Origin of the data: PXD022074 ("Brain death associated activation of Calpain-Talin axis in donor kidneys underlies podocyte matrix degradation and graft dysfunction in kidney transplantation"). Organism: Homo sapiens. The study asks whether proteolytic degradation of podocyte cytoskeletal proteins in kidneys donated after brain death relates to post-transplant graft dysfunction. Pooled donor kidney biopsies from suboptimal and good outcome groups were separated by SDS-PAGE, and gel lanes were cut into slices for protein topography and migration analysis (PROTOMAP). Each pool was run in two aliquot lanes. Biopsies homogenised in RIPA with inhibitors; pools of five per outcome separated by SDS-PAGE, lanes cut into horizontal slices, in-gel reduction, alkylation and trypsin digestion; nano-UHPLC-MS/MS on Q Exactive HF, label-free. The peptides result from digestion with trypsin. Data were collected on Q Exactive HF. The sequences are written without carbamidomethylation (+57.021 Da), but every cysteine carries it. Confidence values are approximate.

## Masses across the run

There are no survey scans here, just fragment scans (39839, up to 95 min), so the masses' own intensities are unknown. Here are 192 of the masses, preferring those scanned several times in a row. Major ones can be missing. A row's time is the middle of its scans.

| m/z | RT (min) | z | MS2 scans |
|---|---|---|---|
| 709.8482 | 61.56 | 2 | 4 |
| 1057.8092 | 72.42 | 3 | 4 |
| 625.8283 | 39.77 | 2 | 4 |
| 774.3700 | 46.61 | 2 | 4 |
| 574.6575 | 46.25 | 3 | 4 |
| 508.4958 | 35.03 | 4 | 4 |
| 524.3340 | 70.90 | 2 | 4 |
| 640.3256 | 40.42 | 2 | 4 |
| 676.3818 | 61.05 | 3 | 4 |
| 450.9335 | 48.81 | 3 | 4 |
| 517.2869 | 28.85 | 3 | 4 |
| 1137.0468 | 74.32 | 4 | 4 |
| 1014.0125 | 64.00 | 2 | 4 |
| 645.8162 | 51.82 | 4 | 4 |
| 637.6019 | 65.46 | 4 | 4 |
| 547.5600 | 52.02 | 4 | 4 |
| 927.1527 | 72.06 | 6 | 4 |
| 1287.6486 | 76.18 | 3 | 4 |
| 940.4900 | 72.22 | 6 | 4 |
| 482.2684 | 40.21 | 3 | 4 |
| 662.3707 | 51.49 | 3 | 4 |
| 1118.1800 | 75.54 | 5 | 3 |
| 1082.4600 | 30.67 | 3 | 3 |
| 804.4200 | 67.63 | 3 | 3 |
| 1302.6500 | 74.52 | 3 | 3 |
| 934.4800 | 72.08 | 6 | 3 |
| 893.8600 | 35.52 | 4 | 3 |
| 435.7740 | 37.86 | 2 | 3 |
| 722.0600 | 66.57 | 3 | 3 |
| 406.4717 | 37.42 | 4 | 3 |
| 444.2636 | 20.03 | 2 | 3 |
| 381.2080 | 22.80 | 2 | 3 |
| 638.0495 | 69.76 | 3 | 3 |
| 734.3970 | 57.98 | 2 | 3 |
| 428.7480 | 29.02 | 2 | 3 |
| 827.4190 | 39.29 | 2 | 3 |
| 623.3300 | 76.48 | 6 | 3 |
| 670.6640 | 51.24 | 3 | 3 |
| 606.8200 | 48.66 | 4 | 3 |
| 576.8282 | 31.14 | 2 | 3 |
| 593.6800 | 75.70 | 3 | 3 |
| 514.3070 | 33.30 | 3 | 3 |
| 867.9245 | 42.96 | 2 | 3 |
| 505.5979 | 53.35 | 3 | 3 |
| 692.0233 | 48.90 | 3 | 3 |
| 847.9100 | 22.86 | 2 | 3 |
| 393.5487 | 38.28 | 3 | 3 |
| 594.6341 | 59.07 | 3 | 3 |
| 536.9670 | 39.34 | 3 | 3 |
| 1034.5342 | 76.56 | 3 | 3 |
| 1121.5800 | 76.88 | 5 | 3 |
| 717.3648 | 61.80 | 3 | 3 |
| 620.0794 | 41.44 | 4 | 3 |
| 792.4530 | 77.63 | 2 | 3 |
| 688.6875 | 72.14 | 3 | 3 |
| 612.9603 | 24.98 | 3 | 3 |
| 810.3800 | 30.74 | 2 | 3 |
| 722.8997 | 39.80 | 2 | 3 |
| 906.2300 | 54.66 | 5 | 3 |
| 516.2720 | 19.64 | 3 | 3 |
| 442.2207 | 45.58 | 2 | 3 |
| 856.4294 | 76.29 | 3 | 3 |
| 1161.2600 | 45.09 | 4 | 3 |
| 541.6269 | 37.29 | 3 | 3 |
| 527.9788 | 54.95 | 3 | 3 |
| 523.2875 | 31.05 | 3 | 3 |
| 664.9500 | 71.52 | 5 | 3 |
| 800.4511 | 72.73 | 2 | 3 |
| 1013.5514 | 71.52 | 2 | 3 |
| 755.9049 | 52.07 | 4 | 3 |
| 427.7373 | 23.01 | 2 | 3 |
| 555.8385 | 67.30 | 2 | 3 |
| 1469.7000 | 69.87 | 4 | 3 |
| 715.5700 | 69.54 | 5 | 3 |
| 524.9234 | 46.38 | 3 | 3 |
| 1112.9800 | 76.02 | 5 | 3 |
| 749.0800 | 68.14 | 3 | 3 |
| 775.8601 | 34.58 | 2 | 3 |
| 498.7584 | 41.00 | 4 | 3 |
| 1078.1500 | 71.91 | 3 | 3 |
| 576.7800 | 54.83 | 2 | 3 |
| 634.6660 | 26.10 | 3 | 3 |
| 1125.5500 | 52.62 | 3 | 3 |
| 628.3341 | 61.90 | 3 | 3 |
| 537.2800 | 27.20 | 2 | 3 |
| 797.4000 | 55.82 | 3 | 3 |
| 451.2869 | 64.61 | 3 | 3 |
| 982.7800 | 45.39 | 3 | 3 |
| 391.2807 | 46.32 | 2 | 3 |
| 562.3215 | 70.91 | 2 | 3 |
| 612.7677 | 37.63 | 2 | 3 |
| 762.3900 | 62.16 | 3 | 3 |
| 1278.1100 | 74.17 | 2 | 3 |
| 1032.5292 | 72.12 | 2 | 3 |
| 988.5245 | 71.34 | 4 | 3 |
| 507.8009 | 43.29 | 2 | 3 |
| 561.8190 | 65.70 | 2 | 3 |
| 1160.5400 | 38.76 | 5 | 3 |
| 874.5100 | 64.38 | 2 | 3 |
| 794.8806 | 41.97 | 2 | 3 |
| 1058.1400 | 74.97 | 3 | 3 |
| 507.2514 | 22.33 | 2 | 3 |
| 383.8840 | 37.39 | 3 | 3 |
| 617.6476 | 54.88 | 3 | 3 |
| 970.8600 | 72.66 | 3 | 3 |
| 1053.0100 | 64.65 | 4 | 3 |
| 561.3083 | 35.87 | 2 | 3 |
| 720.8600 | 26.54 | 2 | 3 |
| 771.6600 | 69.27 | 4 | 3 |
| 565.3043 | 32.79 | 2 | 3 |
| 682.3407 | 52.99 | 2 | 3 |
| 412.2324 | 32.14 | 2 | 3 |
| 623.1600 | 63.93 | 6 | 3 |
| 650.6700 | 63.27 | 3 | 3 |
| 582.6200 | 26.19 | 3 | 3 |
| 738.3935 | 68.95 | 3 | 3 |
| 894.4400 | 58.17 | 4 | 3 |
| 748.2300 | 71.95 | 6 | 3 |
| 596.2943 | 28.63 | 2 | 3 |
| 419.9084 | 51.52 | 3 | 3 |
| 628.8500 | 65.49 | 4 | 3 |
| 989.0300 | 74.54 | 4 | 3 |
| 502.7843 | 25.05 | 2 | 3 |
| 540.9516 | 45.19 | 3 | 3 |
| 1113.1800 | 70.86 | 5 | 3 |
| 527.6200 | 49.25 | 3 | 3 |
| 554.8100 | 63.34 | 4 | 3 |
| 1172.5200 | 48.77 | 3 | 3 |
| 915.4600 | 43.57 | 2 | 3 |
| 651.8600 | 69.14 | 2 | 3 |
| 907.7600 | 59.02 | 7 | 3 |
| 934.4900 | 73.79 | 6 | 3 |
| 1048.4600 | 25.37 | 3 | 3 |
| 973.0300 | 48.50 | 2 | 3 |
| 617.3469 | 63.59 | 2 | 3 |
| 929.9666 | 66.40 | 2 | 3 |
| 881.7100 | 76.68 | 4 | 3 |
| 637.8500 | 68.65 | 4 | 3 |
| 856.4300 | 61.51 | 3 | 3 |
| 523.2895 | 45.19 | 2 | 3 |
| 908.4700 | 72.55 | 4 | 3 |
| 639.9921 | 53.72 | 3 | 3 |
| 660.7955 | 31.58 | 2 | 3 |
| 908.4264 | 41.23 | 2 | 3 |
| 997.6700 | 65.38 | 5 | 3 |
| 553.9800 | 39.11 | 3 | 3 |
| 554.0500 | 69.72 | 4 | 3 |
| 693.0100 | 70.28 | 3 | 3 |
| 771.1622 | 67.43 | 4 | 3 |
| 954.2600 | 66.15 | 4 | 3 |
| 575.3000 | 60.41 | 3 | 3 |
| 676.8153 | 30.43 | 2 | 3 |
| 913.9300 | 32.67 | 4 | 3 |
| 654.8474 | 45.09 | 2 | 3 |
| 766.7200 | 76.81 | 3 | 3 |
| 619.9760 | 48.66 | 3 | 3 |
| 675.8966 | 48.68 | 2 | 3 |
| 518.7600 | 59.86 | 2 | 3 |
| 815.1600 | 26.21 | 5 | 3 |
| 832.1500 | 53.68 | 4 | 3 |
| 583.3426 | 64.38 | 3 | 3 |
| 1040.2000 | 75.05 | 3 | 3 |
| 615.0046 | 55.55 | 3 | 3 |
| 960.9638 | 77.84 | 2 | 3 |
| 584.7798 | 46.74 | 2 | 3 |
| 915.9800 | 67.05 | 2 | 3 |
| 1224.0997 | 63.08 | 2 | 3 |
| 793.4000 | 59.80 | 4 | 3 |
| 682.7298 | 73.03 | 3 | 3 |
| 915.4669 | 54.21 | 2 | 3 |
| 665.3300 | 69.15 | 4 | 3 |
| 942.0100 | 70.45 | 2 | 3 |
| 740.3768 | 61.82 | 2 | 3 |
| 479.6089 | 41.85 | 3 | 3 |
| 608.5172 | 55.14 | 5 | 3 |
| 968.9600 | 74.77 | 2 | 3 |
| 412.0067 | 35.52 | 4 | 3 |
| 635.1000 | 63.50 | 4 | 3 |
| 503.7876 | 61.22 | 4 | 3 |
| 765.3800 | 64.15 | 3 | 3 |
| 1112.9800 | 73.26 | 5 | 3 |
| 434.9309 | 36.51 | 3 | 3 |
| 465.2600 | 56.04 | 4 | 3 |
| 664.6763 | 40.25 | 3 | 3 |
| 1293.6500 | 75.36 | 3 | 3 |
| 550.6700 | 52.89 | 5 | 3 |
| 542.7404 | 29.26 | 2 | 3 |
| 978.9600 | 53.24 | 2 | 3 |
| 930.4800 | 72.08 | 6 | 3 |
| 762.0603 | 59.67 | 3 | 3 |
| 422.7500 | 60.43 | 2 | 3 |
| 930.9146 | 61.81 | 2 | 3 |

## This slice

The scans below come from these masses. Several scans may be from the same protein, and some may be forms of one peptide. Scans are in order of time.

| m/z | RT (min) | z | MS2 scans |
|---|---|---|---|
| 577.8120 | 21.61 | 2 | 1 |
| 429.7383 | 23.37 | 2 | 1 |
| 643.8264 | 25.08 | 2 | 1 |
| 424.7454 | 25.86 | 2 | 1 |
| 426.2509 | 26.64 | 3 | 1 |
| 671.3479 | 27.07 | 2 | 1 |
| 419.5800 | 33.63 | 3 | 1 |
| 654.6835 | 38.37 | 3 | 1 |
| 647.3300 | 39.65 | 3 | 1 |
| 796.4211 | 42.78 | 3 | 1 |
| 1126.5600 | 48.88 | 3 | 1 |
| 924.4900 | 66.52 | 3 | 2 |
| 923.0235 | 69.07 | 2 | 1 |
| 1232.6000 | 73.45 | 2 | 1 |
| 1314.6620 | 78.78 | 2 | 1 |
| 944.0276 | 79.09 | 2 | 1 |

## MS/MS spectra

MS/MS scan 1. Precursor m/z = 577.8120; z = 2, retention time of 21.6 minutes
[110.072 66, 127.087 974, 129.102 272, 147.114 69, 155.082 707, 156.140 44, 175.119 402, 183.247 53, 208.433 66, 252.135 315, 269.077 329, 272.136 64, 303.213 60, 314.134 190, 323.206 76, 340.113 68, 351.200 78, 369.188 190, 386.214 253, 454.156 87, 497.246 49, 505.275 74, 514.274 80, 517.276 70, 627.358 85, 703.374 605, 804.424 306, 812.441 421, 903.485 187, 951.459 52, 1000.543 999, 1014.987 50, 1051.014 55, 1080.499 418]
Ranked matches:
#1 GPPVTPSSEKR	99%
Source protein: CLIP-associating protein 1 (CLASP1, Q7Z460)
Assignments:
ion	m/z
a2	127.087
b2	155.082
y1	175.119
b3	252.135
y2	303.213
a4	323.206
b4	351.200
y6	703.374
y7	804.424
y8	903.485
y9	1000.543

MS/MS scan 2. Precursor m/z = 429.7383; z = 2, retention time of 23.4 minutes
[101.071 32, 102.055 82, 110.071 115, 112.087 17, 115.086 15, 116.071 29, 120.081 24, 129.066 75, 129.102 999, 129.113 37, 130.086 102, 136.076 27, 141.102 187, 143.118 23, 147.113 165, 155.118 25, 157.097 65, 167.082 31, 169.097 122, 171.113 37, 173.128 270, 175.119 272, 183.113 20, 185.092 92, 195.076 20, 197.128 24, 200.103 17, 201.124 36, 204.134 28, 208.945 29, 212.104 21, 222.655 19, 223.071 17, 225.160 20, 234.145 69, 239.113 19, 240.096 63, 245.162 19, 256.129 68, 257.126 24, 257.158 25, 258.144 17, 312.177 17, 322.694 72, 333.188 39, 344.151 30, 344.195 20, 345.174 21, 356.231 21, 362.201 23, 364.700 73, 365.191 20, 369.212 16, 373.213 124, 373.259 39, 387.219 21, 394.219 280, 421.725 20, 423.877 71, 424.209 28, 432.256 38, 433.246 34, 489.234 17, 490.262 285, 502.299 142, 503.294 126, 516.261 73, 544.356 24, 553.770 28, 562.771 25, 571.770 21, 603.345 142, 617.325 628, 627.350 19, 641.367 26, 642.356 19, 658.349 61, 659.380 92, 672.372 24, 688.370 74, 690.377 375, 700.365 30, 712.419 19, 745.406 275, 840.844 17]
Ranked matches:
#1 APSLGAQSK	99%
Source protein: Cingulin-like protein 1 (CGNL1, Q0VF96)
Assignments:
ion	m/z
Imm-Q	101.071
y1-H2O	129.102
y1-NH3	130.086
a2	141.102
y1	147.113
b2	169.097
y2	234.145
b3	256.129
GAQ internal	257.126
SLG internal	258.144
y3-H2O	344.195
y3-NH3	345.174
y3	362.201
b4	369.212
y8 2+	394.219
y5	490.262
y6	603.345
y7-H2O	672.372
y7	690.377

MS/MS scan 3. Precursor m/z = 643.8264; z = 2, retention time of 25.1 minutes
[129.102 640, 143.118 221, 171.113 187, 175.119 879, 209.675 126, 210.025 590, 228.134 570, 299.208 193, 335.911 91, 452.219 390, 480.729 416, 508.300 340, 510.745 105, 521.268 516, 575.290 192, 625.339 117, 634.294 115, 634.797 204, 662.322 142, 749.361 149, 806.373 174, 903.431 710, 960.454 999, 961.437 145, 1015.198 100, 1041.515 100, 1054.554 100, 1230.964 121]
Ranked matches:
#1 AVGVGPGSSAGSNAR	99%
Source protein: Tight junction protein ZO-3 (TJP3, O95049)
Assignments:
ion	m/z
a2	143.118
b2	171.113
y1	175.119
b3	228.134
y10 2+	452.219
y11 2+	480.729
y6	575.290
y7	662.322
y8	749.361
y9	806.373
y10	903.431
y11	960.454

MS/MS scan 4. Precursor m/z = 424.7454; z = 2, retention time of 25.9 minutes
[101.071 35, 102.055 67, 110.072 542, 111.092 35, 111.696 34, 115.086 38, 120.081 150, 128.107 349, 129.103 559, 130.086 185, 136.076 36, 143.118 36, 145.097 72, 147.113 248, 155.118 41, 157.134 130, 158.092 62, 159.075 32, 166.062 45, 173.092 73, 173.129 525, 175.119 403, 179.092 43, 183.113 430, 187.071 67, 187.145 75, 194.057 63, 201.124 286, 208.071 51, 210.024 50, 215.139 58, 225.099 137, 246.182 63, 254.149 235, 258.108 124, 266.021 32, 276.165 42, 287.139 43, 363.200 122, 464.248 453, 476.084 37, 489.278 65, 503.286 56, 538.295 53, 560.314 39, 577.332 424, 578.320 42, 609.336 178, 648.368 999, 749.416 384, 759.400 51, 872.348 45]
Ranked matches:
#1 VTALTSTR	99%
Source protein: Hydroxyproline dehydrogenase (PRODH2, Q9UF12)
Assignments:
ion	m/z
TA-CO internal	145.097
y1-NH3	158.092
TA internal	173.092
a2	173.129
y1	175.119
b2-H2O	183.113
LT-CO internal	187.145
b2	201.124
LT internal	215.139
b3-H2O	254.149
y2	276.165
y3	363.200
y4	464.248
y5	577.332
y6	648.368
y7	749.416

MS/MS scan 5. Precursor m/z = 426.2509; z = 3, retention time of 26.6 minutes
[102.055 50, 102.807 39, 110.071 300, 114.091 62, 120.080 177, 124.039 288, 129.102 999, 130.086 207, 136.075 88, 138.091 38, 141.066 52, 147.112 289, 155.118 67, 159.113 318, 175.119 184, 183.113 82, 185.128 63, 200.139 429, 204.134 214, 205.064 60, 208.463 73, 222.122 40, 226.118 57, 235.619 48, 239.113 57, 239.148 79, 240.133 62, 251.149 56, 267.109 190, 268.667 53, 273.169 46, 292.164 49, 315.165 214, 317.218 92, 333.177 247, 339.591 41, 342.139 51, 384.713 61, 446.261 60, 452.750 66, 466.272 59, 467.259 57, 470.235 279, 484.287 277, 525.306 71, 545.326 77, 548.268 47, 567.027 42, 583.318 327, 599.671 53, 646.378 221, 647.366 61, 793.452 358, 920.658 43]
Ranked matches:
#1 NLKQPLLHEGK	99%
Source protein: Cingulin-like protein 1 (CGNL1, Q0VF96)
Assignments:
ion	m/z
Imm-E	102.055
Imm-H	110.071
y1-H2O	129.102
y1-NH3	130.086
y1	147.112
a2	200.139
y2	204.134
QP internal	226.118
y4 2+	235.619
HE-CO internal	239.113
LH internal	251.149
HE internal	267.109
y5 2+	292.164
y3-H2O	315.165
y3	333.177
y8-NH3 2+	452.750
b4-H2O	466.272
b4-NH3	467.259
y4	470.235
b4	484.287
y9 2+	525.306
y5	583.318
y7	793.452

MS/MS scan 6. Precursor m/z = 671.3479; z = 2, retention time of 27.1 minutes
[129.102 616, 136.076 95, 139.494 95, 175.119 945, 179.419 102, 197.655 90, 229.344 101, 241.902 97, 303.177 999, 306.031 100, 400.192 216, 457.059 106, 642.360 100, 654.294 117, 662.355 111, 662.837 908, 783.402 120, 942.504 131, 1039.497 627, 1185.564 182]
Ranked matches:
#1 RQDSAGPVLDGAR	90%
Source protein: Cingulin-like protein 1 (CGNL1, Q0VF96)
Assignments:
ion	m/z
y1	175.119
y3	303.177
b3	400.192
parent-NH3 2+	662.837
y10	942.504
b10	1039.497
y12	1185.564

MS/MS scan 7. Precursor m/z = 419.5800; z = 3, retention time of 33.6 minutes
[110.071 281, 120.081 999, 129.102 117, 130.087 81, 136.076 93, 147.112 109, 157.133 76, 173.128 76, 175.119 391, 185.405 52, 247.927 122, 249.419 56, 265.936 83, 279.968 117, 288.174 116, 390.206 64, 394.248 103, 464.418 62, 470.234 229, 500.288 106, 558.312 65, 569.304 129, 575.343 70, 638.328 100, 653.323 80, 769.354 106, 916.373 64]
Ranked matches:
#1 TRPDVLPFRR	99%
Source protein: Cingulin-like protein 1 (CGNL1, Q0VF96)
Assignments:
ion	m/z
Imm-F	120.081
y1	175.119
y4 2+	288.174
y6 2+	394.248
b4	470.234
y8 2+	500.288
y4-NH3	558.312
b5	569.304
y4	575.343

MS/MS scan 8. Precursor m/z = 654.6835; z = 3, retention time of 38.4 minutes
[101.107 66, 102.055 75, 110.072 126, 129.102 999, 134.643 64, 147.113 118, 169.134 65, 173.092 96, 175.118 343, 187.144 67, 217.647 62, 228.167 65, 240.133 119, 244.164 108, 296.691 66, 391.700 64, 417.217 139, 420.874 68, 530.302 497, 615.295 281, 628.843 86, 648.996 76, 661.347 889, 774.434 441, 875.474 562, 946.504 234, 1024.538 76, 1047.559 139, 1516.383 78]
Ranked matches:
#1 KEEEVKTATATLMLQNR	99%
Source protein: Cingulin-like protein 1 (CGNL1, Q0VF96)
Assignments:
ion	m/z
a1	101.107
Imm-E	102.055
TA internal	173.092
y1	175.118
b2-H2O	240.133
y3	417.217
y4	530.302
b5	615.295
parent-NH3 3+	648.996
y5	661.347
y6	774.434
y7	875.474
y8	946.504
y9	1047.559

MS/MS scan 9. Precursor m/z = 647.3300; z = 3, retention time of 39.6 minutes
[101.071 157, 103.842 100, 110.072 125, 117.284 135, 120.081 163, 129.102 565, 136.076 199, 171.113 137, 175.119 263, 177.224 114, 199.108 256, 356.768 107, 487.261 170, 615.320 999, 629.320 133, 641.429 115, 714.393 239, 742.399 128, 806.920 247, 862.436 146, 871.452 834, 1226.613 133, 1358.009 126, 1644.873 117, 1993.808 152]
Ranked matches:
#1 TPEEAQRVDSLVGAGPASR	90%
Source protein: Endosialin (CD248, Q9HCU0)
Assignments:
ion	m/z
Imm-Q	101.071
a2	171.113
y1	175.119
b2	199.108
y5	487.261
y7	615.320
y8	714.393
y15 2+	742.399
y16 2+	806.920
y17-H2O 2+	862.436
y17 2+	871.452
b11	1226.613

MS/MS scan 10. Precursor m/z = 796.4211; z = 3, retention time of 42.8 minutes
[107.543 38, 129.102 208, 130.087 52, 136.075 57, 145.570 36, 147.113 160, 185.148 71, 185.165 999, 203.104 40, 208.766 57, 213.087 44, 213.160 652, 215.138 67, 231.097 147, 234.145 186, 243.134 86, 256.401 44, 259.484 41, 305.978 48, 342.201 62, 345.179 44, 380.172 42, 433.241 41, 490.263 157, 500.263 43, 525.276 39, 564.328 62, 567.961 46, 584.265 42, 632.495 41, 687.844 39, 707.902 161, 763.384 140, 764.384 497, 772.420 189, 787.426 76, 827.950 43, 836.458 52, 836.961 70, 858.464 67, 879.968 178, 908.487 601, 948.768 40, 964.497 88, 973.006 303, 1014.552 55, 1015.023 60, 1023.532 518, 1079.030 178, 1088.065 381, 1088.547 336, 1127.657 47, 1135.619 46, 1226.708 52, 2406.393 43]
Compared with scan 2, the neutral mass is about 1528.78 Da heavier. The peaks in common include that scan's y1, y2 and y5.
Ranked matches:
#1 VLETEGSQESTVIRAPSLGAQSK	99%
Source protein: Cingulin-like protein 1 (CGNL1, Q0VF96)
Assignments:
ion	m/z
y1-H2O	129.102
y1-NH3	130.087
y1	147.113
a2	185.165
ET-CO internal	203.104
ET-H2O internal	213.087
b2	213.160
LE-CO internal	215.138
ET internal	231.097
y2	234.145
LE internal	243.134
b3	342.201
y3-NH3	345.179
y4	433.241
y5	490.263
y11 2+	564.328
y14 2+	707.902
y15 2+	772.420
y8	787.426
y16-NH3 2+	827.950
y16 2+	836.458
y16 2+ isotope	836.961
y9	858.464
y17 2+	879.968
y18 2+	908.487
y19-NH3 2+	964.497
y19 2+	973.006
y10	1014.552
y20-NH3 2+	1015.023
y20 2+	1023.532
y21-H2O 2+	1079.030
y21 2+	1088.065
y11	1127.657
y12	1226.708

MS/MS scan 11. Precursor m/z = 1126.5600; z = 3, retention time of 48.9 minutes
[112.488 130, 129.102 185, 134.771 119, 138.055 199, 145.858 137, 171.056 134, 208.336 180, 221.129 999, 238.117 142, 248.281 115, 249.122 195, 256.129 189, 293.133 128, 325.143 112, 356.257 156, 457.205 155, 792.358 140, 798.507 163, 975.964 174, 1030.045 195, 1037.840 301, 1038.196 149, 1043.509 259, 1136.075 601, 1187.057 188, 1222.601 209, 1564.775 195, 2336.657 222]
Ranked matches:
#1 TFPSASNTQATPDLLKGQQELTQQTNEETAK selected as M+1	60%
Source protein: Cingulin-like protein 1 (CGNL1, Q0VF96), if the peptide is right
Assignments:
ion	m/z
y1-H2O	129.102
a2	221.129
PSA-H2O internal	238.117
b2	249.122
PSA internal	256.129
PSASN internal	457.205
y7	792.358
y18 2+	1030.045
y29 3+	1043.509
y20 2+	1136.075
y29 2+	1564.775

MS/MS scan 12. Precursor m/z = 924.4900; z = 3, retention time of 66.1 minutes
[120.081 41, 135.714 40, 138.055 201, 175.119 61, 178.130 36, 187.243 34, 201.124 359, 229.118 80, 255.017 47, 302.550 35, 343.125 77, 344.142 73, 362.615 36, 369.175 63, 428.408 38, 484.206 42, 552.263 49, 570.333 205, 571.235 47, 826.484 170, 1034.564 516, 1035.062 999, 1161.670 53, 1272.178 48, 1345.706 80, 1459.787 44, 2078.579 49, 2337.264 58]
Ranked matches:
#1 DIDTGSIPGVDQLIEKFDQKPGLQR selected as M+2	90%
Source protein: Cingulin-like protein 1 (CGNL1, Q0VF96)
Assignments:
ion	m/z
Imm-F	120.081
y1	175.119
a2	201.124
b2	229.118
b3	344.142
PGVD internal	369.175
b5-H2O	484.206
y5	570.333
b6-H2O	571.235
y7	826.484
y18 2+	1034.564
y18 2+ isotope	1035.062
y11	1345.706

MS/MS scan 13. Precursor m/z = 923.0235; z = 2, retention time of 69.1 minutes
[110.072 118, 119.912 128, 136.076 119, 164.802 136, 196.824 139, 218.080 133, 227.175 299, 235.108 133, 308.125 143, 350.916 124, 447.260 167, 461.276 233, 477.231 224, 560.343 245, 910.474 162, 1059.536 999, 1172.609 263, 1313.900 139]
Ranked matches:
#1 LLIYAVLPTGDVIGDSAK	60%
Source protein: Alpha-2-macroglobulin (A2M, P01023), if the peptide is right
Assignments:
ion	m/z
Imm-Y	136.076
b2	227.175
YA internal	235.108
IYAV internal	447.260
LIYA internal	461.276
y5	477.231
y11	1059.536
y12	1172.609

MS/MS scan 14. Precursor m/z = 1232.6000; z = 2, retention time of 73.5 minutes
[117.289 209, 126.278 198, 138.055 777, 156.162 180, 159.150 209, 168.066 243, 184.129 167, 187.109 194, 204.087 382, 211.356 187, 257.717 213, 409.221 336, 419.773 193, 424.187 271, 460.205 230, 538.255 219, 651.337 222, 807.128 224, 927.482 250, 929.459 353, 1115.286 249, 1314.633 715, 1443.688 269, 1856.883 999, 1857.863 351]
Ranked matches:
#1 SVDSAFPFGLQ[Deamidated]GNSEYLIEFSR	50%
#2 SVDSAFPFGLQGNSEYLIEFSR selected as M+1	35%
Source protein: Cingulin-like protein 1 (CGNL1, Q0VF96)
Assignments under the best match:
ion	m/z
b2	187.109
y3	409.221
b5	460.205
y4	538.255
y5	651.337
y7	927.482
y16 2+	929.459
y11	1314.633
y12	1443.688

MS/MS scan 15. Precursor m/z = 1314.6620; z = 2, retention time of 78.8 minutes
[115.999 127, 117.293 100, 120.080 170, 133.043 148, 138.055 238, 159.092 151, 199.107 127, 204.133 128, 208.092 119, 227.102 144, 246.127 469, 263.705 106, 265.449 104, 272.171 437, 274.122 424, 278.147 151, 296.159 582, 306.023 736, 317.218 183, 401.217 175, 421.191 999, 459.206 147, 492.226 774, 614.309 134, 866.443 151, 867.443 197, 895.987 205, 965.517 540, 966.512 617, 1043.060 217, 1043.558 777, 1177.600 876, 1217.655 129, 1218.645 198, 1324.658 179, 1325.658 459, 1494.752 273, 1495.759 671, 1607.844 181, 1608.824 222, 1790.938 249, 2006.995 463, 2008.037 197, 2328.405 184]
Ranked matches:
#1 CLFAMPETAIGLFPDVGGGYFLPR	90%
Source protein: 3-hydroxyisobutyryl-CoA hydrolase, mitochondrial (HIBCH, Q6NVY1)
Assignments:
ion	m/z
Imm-F	120.080
a1	133.043
PE-CO internal	199.107
PE internal	227.102
a2	246.127
y2	272.171
b2	274.122
b3	421.191
b4	492.226
y8	866.443
y9	965.517
y9 isotope	966.512
y11	1177.600
y12	1324.658
y14	1494.752
y15	1607.844

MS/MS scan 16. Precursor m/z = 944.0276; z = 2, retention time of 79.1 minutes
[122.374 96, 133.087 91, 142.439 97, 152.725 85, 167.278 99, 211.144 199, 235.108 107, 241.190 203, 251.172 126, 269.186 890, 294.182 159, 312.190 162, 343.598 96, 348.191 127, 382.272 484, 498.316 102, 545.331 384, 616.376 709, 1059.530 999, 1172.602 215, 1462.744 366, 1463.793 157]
Ranked matches:
#1 [Acetyl]-LLIYAVLPTGDVIGDSAK	40%
Source protein: Alpha-2-macroglobulin (A2M, P01023), if the peptide is right
Assignments:
ion	m/z
LP internal	211.144
YA internal	235.108
a2	241.190
b2-H2O	251.172
b2	269.186
LPT-H2O internal	294.182
LPT internal	312.190
IYA internal	348.191
b3	382.272
b4	545.331
b5	616.376
y11	1059.530
y12	1172.602

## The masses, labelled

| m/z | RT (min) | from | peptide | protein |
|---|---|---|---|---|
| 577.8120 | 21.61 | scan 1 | GPPVTPSSEKR | CLASP1 |
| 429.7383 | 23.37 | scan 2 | APSLGAQSK | CGNL1 |
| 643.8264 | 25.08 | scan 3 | AVGVGPGSSAGSNAR | TJP3 |
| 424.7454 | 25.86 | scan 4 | VTALTSTR | PRODH2 |
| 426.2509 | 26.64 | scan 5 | NLKQPLLHEGK | CGNL1 |
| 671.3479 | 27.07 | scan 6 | RQDSAGPVLDGAR | CGNL1 |
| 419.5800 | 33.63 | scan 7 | TRPDVLPFRR | CGNL1 |
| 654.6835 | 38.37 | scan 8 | KEEEVKTATATLMLQNR | CGNL1 |
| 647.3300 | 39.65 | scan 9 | TPEEAQRVDSLVGAGPASR | CD248 |
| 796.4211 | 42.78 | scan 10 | VLETEGSQESTVIRAPSLGAQSK | CGNL1 |
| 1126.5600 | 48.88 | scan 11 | TFPSASNTQATPDLLKGQQELTQQTNEETAK selected as M+1 (uncertain) | CGNL1, if the peptide is right |
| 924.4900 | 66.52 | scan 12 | DIDTGSIPGVDQLIEKFDQKPGLQR selected as M+2 | CGNL1 |
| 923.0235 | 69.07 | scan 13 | LLIYAVLPTGDVIGDSAK (uncertain) | A2M, if the peptide is right |
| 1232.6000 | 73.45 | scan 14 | SVDSAFPFGLQ[Deamidated]GNSEYLIEFSR (uncertain) | CGNL1 |
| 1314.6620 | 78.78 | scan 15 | CLFAMPETAIGLFPDVGGGYFLPR | HIBCH |
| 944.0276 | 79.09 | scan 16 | [Acetyl]-LLIYAVLPTGDVIGDSAK (only a guess) | A2M, if the peptide is right |

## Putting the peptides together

- Scans 2, 5, 6, 7, 8, 10, 12 and 14: 8 peptides of Cingulin-like protein 1 (CGNL1, Q0VF96). These scans cover residues 116-126, 271-292, 344-368, 388-409 and 470-509 of its 1302 residues. Scan 11 may belong here too.